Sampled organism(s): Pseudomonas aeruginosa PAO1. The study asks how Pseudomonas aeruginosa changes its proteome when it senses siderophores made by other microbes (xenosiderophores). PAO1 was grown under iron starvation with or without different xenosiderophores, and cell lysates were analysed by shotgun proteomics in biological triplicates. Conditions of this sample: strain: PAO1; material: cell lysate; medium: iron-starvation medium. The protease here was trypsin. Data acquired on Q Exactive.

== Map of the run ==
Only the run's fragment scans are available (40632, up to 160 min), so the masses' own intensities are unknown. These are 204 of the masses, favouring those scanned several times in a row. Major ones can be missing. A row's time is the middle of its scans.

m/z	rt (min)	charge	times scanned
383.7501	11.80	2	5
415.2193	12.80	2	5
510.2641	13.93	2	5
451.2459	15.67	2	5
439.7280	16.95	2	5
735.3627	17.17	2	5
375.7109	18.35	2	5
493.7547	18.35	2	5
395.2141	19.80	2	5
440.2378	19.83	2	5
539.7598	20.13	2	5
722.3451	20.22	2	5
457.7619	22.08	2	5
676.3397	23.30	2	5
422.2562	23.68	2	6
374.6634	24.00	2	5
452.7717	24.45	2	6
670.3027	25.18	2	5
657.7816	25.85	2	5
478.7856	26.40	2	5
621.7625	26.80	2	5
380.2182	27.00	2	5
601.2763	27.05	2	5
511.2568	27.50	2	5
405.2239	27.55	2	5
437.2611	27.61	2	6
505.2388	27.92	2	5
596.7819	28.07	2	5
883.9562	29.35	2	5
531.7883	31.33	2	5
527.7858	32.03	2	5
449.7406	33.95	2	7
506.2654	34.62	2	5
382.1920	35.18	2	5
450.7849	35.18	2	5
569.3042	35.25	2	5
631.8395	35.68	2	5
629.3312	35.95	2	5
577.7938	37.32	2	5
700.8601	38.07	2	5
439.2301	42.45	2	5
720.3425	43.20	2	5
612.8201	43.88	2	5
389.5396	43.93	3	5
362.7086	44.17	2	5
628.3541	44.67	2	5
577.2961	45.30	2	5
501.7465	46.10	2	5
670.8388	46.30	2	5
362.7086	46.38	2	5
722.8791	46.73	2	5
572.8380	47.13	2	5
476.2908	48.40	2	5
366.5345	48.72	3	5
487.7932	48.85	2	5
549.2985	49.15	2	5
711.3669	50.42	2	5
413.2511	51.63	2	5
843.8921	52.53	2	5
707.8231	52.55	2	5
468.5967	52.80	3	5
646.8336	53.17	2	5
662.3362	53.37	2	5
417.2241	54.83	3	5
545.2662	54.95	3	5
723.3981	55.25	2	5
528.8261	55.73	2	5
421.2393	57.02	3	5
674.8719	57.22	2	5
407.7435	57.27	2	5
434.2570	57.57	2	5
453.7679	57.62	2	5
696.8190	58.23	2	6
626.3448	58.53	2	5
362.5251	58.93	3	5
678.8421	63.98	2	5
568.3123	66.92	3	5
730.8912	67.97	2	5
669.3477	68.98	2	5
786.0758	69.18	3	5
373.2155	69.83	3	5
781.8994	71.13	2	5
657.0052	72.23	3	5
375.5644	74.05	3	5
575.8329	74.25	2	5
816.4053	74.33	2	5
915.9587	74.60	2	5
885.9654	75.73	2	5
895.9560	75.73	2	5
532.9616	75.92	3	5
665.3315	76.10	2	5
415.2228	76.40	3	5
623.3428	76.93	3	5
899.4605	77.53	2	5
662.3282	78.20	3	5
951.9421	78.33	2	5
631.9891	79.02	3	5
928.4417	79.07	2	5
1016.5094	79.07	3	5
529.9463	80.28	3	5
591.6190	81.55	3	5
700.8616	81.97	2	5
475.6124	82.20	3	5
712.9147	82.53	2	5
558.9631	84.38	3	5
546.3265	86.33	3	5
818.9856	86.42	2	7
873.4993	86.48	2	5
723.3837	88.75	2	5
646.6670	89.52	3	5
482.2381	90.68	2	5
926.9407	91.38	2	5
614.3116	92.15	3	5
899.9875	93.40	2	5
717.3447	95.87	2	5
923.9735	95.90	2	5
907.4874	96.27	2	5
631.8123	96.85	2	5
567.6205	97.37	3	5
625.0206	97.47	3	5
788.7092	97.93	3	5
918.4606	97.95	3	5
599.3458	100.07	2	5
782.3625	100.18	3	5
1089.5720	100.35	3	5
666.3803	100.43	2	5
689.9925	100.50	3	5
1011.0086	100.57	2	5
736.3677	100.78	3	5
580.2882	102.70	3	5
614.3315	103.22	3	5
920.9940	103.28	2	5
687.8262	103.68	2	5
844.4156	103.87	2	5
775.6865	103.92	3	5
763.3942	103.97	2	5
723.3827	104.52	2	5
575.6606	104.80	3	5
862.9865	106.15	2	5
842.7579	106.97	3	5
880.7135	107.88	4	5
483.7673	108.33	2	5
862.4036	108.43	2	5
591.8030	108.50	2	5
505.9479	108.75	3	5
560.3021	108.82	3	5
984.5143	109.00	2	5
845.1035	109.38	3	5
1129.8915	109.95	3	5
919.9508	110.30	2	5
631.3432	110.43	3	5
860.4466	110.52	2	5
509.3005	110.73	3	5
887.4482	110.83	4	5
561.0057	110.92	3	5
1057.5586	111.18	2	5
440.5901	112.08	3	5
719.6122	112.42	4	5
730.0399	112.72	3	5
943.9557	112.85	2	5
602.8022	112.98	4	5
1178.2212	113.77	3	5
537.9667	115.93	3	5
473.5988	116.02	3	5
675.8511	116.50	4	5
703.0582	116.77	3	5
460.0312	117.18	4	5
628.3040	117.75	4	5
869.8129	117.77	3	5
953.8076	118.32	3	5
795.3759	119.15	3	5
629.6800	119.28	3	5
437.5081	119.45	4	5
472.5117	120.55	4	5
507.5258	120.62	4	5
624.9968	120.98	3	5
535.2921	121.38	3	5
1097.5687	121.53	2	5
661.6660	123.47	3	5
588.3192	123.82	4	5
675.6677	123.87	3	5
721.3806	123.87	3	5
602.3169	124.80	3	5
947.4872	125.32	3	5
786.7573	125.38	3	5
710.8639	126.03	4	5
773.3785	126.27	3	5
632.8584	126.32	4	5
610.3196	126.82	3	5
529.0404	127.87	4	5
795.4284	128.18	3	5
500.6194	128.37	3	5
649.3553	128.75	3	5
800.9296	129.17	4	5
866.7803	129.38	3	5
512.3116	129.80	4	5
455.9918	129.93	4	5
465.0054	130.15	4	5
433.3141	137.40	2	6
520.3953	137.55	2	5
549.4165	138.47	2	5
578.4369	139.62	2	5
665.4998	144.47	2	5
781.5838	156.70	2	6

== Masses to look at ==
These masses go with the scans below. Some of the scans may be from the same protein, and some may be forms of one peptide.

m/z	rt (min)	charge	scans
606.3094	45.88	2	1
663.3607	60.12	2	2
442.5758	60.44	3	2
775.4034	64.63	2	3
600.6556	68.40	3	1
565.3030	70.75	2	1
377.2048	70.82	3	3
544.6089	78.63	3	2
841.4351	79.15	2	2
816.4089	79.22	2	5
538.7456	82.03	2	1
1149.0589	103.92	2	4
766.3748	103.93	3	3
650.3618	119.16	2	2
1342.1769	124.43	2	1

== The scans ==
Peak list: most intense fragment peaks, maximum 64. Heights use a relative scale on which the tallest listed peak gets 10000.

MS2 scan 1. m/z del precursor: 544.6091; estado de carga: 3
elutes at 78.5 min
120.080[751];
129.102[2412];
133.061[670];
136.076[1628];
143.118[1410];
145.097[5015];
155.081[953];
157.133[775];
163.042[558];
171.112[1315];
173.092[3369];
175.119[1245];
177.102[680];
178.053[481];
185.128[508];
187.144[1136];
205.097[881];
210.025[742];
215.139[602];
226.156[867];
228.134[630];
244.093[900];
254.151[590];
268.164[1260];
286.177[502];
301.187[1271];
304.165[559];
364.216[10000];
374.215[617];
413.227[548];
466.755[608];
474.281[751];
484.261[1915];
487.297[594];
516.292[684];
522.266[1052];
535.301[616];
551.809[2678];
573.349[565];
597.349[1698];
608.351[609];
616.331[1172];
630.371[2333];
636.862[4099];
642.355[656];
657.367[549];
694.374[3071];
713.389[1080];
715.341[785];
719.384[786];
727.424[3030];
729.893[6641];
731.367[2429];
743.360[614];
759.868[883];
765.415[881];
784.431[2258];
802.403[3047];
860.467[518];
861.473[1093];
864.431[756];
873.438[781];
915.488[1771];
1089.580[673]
Leading candidate: INAEDPKTFMPSPGK
Estimated confidence: fairly high
Next best: none
Protein: Biotin carboxylase (accC, P37798)
Assignments: F immonium 120.080, y1-H2O 129.102, b2 228.134, y3 301.187, b14²⁺ 743.360, y14²⁺ 759.868, y8 864.431, y10 1089.580

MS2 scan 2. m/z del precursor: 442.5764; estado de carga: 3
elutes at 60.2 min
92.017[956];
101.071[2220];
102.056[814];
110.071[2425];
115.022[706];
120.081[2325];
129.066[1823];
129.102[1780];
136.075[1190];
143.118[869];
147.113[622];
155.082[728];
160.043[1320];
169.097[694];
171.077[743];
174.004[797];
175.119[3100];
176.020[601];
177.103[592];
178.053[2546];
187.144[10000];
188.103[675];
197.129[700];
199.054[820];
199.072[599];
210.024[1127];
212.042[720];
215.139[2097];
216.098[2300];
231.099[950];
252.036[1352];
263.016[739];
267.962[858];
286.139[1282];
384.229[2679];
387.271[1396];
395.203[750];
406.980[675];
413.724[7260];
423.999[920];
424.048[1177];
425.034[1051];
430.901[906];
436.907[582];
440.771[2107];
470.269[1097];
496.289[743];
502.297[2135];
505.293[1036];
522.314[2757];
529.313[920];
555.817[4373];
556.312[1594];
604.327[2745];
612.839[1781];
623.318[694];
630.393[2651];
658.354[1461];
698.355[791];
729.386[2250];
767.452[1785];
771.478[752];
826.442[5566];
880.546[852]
Leading candidate: TNTELHKDLVR
Estimated confidence: high
Next best: none
Protein: Biotin carboxylase (accC, P37798)
Assignments: E immonium 102.056, H immonium 110.071, y1 175.119, a2 188.103, b2-NH3 199.072, b2 216.098, y6²⁺ 384.229, y3 387.271, y7²⁺ 440.771, y8-H2O²⁺ 496.289, y4 502.297, y8²⁺ 505.293, y9²⁺ 555.817, y10-NH3²⁺ 604.327, y10²⁺ 612.839, y5 630.393, y6 767.452

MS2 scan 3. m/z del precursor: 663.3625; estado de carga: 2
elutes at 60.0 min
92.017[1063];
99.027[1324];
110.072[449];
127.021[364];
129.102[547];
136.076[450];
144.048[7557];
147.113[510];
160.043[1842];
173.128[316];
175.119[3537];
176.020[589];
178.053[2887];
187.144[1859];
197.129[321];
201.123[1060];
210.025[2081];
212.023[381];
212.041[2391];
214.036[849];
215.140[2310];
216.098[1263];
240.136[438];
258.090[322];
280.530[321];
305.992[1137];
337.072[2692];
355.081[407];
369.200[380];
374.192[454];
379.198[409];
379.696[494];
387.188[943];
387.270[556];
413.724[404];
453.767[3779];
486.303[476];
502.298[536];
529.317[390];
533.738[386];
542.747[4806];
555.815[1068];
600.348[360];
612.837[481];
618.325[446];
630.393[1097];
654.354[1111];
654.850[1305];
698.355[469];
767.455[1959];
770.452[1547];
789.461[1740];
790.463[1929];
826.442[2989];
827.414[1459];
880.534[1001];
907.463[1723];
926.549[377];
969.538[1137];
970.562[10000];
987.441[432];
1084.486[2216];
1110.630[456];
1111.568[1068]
The same neutral mass as scan 2, in a different charge state and at about the same time. Recurring here: scan 2's b2, y1, y3, y4, y5, y6, y9²⁺ and y10²⁺.
Leading candidate: TNTELHKDLVR
Estimated confidence: high
Next best: none
Protein: Biotin carboxylase (accC, P37798)
Assignments: H immonium 110.072, y1 175.119, b2 216.098, y3 387.270, y4 502.298, y9²⁺ 555.815, y10²⁺ 612.837, y5 630.393, precursor-H2O²⁺ 654.354, precursor-NH3²⁺ 654.850, y6 767.455, y7 880.534, y9 1110.630

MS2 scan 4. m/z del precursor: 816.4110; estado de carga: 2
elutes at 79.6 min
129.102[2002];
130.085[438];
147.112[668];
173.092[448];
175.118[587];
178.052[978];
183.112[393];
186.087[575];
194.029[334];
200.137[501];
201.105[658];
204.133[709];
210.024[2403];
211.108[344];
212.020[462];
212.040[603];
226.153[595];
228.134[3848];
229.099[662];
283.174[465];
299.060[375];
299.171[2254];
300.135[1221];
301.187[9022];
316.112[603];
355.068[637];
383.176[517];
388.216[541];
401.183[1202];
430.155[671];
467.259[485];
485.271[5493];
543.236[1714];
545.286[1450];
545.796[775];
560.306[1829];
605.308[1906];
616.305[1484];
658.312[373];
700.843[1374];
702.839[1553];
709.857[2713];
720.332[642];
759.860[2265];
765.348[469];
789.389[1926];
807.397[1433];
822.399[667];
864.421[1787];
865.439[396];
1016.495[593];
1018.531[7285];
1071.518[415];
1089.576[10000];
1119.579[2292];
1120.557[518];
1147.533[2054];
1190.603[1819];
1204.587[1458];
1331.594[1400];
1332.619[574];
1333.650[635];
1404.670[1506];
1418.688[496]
The same neutral mass as scan 1, in a different charge state. The peaks in common include that scan's b2, y3, y8, y10 and y14²⁺.
Leading candidate: INAEDPKTFMPSPGK
Estimated confidence: high
Next best: none
Protein: Biotin carboxylase (accC, P37798)
Assignments: y1-H2O 129.102, y1-NH3 130.085, y1 147.112, internal NA 186.087, a2 200.137, internal MP-CO 201.105, y2 204.133, b2-NH3 211.108, internal PK 226.153, b2 228.134, internal MP 229.099, y3-H2O 283.174, b3 299.171, y3 301.187, internal AED 316.112, y4 388.216, internal NAED 430.155, y5-H2O 467.259, y5 485.271, b5 543.236, y10²⁺ 545.286, internal PKTFM 605.308, y6 616.305, y12-H2O²⁺ 658.312, y13²⁺ 702.839, y14²⁺ 759.860, precursor-H2O²⁺ 807.397, y8 864.421, b9 1016.495, y10 1089.576, b10 1147.533, y11 1204.587, y12 1333.650, y13 1404.670

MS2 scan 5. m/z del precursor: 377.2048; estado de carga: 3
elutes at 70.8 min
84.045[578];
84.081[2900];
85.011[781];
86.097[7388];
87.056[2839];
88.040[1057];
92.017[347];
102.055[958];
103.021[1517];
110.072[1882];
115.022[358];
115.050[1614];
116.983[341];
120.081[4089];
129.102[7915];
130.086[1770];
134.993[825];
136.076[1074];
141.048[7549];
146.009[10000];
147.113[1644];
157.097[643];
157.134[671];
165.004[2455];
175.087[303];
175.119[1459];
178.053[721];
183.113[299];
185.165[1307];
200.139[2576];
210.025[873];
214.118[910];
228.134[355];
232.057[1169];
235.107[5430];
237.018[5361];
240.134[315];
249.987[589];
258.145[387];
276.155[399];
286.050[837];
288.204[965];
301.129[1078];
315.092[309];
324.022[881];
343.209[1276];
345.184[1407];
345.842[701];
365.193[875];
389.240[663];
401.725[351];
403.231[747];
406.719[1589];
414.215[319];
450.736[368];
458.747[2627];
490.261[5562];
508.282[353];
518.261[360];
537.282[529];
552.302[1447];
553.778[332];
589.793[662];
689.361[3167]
Leading candidate: GGVNIHYLEK
Estimated confidence: high
Next best: none
Protein: Biotin carboxylase (accC, P37798)
Assignments: E-H2O immonium 84.045, K-NH3 immonium 84.081, L/I immonium 86.097, a2 87.056, E immonium 102.055, H immonium 110.072, b2 115.050, y1-H2O 129.102, y1-NH3 130.086, Y immonium 136.076, y1 147.113, b3 214.118, y2-H2O 258.145, y2 276.155, y5²⁺ 345.184, internal NIH 365.193, y3 389.240, y6²⁺ 401.725, internal IHY 414.215, y7²⁺ 458.747, y8²⁺ 508.282, y4 552.302, y5 689.361

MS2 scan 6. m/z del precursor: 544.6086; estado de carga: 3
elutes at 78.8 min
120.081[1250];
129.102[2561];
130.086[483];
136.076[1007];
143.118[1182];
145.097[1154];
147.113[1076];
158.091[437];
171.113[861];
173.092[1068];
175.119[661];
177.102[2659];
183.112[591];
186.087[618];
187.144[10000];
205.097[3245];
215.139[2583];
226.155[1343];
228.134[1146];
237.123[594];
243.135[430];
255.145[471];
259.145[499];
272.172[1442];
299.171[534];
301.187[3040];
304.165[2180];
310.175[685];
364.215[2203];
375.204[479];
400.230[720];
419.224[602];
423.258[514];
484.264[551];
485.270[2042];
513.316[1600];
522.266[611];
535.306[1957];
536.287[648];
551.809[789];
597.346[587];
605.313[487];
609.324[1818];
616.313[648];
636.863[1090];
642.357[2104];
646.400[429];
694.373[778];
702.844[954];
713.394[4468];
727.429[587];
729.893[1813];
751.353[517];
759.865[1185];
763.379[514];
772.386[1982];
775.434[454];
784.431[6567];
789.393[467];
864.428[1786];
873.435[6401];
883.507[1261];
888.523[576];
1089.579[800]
Same precursor as scan 1 and at about the same time. Shared peaks include that scan's b2, y3, y8, y10 and y14²⁺.
Leading candidate: INAEDPKTFMPSPGK
Estimated confidence: high
Next best: none
Protein: Biotin carboxylase (accC, P37798)
Assignments: F immonium 120.081, y1-H2O 129.102, y1-NH3 130.086, y1 147.113, b2 228.134, b3 299.171, y3 301.187, y5 485.270, y10-H2O²⁺ 536.287, y6 616.313, y13²⁺ 702.844, y14²⁺ 759.865, y7 763.379, y8 864.428, y10 1089.579

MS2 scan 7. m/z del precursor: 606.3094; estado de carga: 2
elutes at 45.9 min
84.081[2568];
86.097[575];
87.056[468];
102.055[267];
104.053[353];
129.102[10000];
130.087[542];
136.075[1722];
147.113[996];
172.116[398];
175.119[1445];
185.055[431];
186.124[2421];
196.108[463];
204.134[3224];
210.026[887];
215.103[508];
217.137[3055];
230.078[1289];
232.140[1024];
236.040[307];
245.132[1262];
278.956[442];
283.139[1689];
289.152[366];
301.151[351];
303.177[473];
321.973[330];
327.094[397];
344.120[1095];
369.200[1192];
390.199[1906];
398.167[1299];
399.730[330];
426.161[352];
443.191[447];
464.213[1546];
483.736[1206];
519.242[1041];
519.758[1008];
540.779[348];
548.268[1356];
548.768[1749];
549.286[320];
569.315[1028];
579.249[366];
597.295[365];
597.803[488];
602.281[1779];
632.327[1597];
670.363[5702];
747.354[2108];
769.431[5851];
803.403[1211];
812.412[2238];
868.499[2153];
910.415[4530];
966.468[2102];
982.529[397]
Leading candidate: unassigned

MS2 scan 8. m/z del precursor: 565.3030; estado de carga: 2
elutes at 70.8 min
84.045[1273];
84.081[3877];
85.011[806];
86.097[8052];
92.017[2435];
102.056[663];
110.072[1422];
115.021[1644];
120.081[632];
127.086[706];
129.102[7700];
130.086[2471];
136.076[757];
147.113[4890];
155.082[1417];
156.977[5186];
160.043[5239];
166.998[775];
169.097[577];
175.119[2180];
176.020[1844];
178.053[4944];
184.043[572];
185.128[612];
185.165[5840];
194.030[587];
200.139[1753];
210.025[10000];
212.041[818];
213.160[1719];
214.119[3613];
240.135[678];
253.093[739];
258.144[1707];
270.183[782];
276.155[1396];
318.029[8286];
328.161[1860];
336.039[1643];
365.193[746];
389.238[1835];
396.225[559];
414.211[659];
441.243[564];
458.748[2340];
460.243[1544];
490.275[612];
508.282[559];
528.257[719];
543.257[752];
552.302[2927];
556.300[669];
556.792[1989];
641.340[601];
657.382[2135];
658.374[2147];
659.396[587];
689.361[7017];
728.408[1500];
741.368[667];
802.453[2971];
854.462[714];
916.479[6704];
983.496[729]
Same neutral mass as scan 5, in a different charge state and at about the same time. The peaks in common include scan 5's b3, y1, y2, y3, y4, y5, y7²⁺ and y8²⁺.
Leading candidate: GGVNIHYLEK
Estimated confidence: high
Next best: none
Protein: Biotin carboxylase (accC, P37798)
Assignments: E-H2O immonium 84.045, K-NH3 immonium 84.081, L/I immonium 86.097, E immonium 102.056, H immonium 110.072, y1-H2O 129.102, y1-NH3 130.086, Y immonium 136.076, y1 147.113, b3 214.119, y2-H2O 258.144, y2 276.155, b4 328.161, internal NIH 365.193, y3 389.238, internal IHY 414.211, b5 441.243, y7²⁺ 458.748, y8²⁺ 508.282, internal NIHY 528.257, internal HYLE 543.257, y4 552.302, precursor-H2O²⁺ 556.300, precursor-NH3²⁺ 556.792, y5 689.361, b7 741.368, y6 802.453, y7 916.479, b9 983.496

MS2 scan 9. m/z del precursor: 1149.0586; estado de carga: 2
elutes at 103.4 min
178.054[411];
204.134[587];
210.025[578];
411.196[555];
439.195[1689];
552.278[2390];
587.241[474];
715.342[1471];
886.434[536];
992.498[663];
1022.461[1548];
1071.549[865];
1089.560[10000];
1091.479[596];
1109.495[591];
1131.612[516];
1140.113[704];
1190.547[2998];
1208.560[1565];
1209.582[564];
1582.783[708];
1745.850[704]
Leading candidate: VDSHLYSGYSVPPNYDSLVGK
Estimated confidence: fairly high
Next best: none
Protein: Biotin carboxylase (accC, P37798)
Assignments: y2 204.134, b4 439.195, b5 552.278, b6 715.342, y9 992.498, b9 1022.461, y10-H2O 1071.549, y10 1089.560, b10-H2O 1091.479, b10 1109.495, b11-H2O 1190.547, b11 1208.560, y15 1582.783, y16 1745.850

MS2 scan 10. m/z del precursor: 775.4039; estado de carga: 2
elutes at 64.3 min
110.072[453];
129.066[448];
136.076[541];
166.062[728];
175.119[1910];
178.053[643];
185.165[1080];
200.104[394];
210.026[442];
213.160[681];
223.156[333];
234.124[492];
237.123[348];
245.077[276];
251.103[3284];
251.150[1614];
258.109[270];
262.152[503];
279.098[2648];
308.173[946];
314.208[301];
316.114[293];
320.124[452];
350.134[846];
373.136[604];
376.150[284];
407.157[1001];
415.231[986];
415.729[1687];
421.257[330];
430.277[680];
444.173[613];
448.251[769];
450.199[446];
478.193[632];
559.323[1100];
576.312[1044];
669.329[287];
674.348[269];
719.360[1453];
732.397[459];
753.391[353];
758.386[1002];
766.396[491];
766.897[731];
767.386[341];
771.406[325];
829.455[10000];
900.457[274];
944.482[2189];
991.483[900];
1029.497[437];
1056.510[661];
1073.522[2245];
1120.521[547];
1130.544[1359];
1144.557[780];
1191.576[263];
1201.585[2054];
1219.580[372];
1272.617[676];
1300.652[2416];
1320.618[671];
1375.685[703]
Leading candidate: VITYGADRDEALAR
Estimated confidence: high
Next best: none
Protein: Biotin carboxylase (accC, P37798)
Assignments: Y immonium 136.076, y1 175.119, a2 185.165, b2 213.160, b3 314.208, internal DEA 316.114, y7²⁺ 415.729, y4 430.277, y5 559.323, y12²⁺ 669.329, y6 674.348, precursor-H2O²⁺ 766.396, precursor-NH3²⁺ 766.897, b9 991.483, y10-NH3 1056.510, y10 1073.522, b10 1120.521, b11 1191.576, y11-NH3 1219.580, y12-NH3 1320.618, b13 1375.685
Further peaks fit a co-eluting peptide: DYAGAEDPGVQSVSR, charge 2, m/z 775.86; its peaks: y2 262.152, b2 279.098, b3 350.134, b4 407.157, y4 448.251, b5 478.193, y5 576.312, y7 732.397, y8 829.455, y9 944.482, y11 1144.557, y12 1201.585, y13 1272.617

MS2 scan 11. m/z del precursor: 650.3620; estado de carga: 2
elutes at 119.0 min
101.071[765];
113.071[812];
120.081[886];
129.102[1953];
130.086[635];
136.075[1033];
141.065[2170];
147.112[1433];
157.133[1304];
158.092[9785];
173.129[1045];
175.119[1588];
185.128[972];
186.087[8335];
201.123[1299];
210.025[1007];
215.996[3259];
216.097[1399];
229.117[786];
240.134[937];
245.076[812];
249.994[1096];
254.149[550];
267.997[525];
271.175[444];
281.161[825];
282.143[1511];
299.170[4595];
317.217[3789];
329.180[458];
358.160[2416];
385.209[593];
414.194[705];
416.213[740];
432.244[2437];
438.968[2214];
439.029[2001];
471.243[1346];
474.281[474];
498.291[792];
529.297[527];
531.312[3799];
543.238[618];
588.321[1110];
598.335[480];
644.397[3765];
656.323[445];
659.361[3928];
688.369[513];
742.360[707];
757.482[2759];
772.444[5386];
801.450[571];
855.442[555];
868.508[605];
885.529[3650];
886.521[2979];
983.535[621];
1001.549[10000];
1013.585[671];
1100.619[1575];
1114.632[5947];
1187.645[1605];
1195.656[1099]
Leading candidate: NALDELIVDGIK
Estimated confidence: high
Next best: none
Protein: Biotin carboxylase (accC, P37798)
Assignments: y1-H2O 129.102, y1-NH3 130.086, y1 147.112, internal AL-CO 157.133, a2 158.092, internal AL 185.128, b2 186.087, internal LD-CO 201.123, internal LD 229.117, internal DE 245.076, a3 271.175, b3-H2O 281.161, b3-NH3 282.143, b3 299.170, y3 317.217, internal LDE 358.160, internal IVDG 385.209, b4 414.194, y4 432.244, internal LDEL 471.243, y5 531.312, b5 543.238, y6 644.397, b6 656.323, y7 757.482, y8-H2O 868.508, y8 886.521, y9-H2O 983.535, y9 1001.549, y10 1114.632

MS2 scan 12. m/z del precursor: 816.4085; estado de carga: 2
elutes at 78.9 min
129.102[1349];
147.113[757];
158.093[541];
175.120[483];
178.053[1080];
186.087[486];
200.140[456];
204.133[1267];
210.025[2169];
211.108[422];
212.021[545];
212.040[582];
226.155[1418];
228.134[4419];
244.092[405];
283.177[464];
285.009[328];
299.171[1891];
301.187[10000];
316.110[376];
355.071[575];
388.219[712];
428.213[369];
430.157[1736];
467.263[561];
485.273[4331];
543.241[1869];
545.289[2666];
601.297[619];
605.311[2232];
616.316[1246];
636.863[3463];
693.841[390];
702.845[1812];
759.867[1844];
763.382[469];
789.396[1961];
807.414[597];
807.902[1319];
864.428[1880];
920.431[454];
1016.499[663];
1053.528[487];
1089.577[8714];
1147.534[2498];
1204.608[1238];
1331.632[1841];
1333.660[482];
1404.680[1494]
Same neutral mass as scan 6, in a different charge state and at about the same time. Recurring here: scan 6's y3, y5, y6, y7, y8, y10, y13²⁺ and y14²⁺.
Leading candidate: INAEDPKTFMPSPGK
Estimated confidence: high
Next best: none
Protein: Biotin carboxylase (accC, P37798)
Assignments: y1-H2O 129.102, y1 147.113, internal NA-CO 158.093, internal NA 186.087, a2 200.140, y2 204.133, b2-NH3 211.108, internal PK 226.155, b2 228.134, y3-H2O 283.177, b3 299.171, y3 301.187, y4 388.219, b4 428.213, internal NAED 430.157, y5-H2O 467.263, y5 485.273, b5 543.241, y10²⁺ 545.289, internal PKTFM 605.311, y6 616.316, y13-H2O²⁺ 693.841, y13²⁺ 702.845, y14²⁺ 759.867, y7 763.382, precursor-H2O²⁺ 807.414, precursor-NH3²⁺ 807.902, y8 864.428, b9 1016.499, y10 1089.577, b10 1147.534, y11 1204.608, b12 1331.632, y12 1333.660, y13 1404.680

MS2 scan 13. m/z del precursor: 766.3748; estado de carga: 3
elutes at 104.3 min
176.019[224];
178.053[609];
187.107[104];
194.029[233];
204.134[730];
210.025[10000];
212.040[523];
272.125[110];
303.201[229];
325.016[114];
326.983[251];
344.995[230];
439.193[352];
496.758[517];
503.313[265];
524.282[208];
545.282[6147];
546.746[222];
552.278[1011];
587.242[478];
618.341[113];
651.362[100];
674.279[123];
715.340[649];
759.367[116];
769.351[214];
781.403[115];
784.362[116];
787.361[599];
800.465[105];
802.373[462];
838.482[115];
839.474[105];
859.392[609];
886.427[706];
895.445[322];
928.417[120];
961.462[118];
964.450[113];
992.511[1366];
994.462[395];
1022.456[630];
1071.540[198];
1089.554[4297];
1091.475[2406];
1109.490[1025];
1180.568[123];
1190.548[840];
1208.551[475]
Same neutral mass as scan 9, at another charge. Recurring here: scan 9's b5, b6, b9, b10, b11, y2, y9 and y10.
Leading candidate: VDSHLYSGYSVPPNYDSLVGK
Estimated confidence: high
Next best: none
Protein: Biotin carboxylase (accC, P37798)
Assignments: a2 187.107, y2 204.134, y3 303.201, b4 439.193, y9²⁺ 496.758, y5 503.313, a5 524.282, y10²⁺ 545.282, b5 552.278, internal PPNYD 587.242, y6 618.341, internal PPNYDS 674.279, b6 715.340, y7 781.403, b7-H2O 784.362, b7 802.373, b8 859.392, y8 895.445, y9 992.511, a9 994.462, b9 1022.456, y10-H2O 1071.540, y10 1089.554, b10-H2O 1091.475, b10 1109.490, a11 1180.568, b11-H2O 1190.548, b11 1208.551

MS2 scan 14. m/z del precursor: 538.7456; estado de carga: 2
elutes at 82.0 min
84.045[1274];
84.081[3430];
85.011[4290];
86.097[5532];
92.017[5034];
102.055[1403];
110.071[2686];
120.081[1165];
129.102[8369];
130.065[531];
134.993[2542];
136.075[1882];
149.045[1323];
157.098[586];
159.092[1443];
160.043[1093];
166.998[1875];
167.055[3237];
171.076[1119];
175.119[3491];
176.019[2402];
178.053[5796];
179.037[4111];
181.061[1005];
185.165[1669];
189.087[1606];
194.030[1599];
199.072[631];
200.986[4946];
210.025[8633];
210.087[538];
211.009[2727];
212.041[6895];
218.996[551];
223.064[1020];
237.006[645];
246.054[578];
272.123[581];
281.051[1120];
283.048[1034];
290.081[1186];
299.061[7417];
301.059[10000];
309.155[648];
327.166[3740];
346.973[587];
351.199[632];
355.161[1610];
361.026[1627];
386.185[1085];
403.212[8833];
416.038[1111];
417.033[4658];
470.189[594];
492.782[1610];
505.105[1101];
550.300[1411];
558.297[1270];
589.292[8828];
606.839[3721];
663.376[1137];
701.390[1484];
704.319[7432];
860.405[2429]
Leading candidate: ESGVDWPMR
Estimated confidence: high
Next best: none
Protein: Phosphoenolpyruvate carboxylase (ppc, Q9HXV3)
Assignments: E-H2O immonium 84.045, a1 102.055, W immonium 159.092, y1 175.119, a2 189.087, b2-H2O 199.072, internal GVD 272.123, b4-H2O 355.161, y3-NH3 386.185, y3 403.212, b5-H2O 470.189, y4 589.292, y5 704.319, y7 860.405

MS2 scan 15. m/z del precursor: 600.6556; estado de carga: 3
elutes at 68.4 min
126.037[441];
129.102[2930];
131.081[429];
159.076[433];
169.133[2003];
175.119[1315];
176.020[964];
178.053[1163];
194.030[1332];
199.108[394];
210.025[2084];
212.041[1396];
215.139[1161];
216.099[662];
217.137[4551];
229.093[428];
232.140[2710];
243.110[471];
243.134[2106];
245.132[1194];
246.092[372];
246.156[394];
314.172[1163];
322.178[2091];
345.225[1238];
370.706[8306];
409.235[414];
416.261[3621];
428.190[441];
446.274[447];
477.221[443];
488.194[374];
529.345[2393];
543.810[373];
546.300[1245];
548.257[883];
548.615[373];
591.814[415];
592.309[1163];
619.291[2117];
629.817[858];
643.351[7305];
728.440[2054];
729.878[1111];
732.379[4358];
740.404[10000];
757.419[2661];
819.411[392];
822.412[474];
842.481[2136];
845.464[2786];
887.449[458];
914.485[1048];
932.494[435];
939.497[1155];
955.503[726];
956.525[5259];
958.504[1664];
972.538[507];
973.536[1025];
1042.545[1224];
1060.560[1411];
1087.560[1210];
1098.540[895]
Leading candidate: GGGPAHAAILSQPPGSVAGR
Estimated confidence: high
Next best: none
Protein: Phosphoenolpyruvate carboxylase (ppc, Q9HXV3)
Assignments: y1 175.119, internal SQ 216.099, y2 232.140, y7²⁺ 322.178, y8²⁺ 370.706, b6 477.221, y6 546.300, b7 548.257, b8 619.291, y7 643.351, b9 732.379, y8 740.404, y16-H2O²⁺ 757.419, b10 845.464, b11-H2O 914.485, b11 932.494, y10 955.503, b12-H2O 1042.545, b12 1060.560

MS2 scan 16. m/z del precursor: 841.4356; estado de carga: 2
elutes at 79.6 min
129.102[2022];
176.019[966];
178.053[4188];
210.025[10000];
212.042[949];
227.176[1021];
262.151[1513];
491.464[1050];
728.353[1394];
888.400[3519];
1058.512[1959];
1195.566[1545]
Leading candidate: TAISLHAVPAEVDDSR picked at isotope +1
Estimated confidence: fairly high
Next best: none
Protein: AAA+ ATPase ClpV1 (clpV1, Q9I742)
Assignments: y2 262.151, y8 888.400, y10 1058.512, y11 1195.566

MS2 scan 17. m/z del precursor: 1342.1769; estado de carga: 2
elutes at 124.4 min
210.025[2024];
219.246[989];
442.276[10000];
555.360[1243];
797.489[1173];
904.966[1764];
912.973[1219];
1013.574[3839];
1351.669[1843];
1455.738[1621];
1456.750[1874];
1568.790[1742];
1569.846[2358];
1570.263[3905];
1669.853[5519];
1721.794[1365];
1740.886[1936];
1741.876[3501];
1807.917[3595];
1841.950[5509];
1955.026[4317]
Leading candidate: GSAEGAQQLTATLDGLEEDELLPVAR
Estimated confidence: fairly high
Next best: none
Protein: Phosphoenolpyruvate carboxylase (ppc, Q9HXV3)
Assignments: y4 442.276, y5 555.360, y7 797.489, y17-NH3²⁺ 912.973, y13 1455.738, y13 iso1 1456.750, y14 1568.790, y15 1669.853, y16 1740.886, y16 iso1 1741.876, y17 1841.950, y18 1955.026

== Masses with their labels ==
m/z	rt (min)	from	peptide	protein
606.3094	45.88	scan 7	unlabelled	-
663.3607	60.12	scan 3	TNTELHKDLVR	accC
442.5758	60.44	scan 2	TNTELHKDLVR	accC
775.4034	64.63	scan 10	VITYGADRDEALAR	accC
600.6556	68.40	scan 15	GGGPAHAAILSQPPGSVAGR	ppc
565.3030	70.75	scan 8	GGVNIHYLEK	accC
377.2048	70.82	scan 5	GGVNIHYLEK	accC
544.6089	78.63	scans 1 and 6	INAEDPKTFMPSPGK	accC
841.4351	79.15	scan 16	TAISLHAVPAEVDDSR picked at isotope +1	clpV1
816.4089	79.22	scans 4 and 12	INAEDPKTFMPSPGK	accC
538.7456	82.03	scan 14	ESGVDWPMR	ppc
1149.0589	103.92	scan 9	VDSHLYSGYSVPPNYDSLVGK	accC
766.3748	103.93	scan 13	VDSHLYSGYSVPPNYDSLVGK	accC
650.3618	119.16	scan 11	NALDELIVDGIK	accC
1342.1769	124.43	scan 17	GSAEGAQQLTATLDGLEEDELLPVAR	ppc

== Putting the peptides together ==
- Scans 1, 2, 3, 4, 5, 6, 8, 9, 10, 11, 12 and 13: 6 peptides of Biotin carboxylase (accC, P37798). These scans cover residues 339-353, 367-401, 404-426 and 433-442 of its 449 residues.
- Scans 14, 15 and 17: 3 peptides of Phosphoenolpyruvate carboxylase (ppc, Q9HXV3). These scans cover residues 48-73, 491-499 and 587-606 of its 878 residues.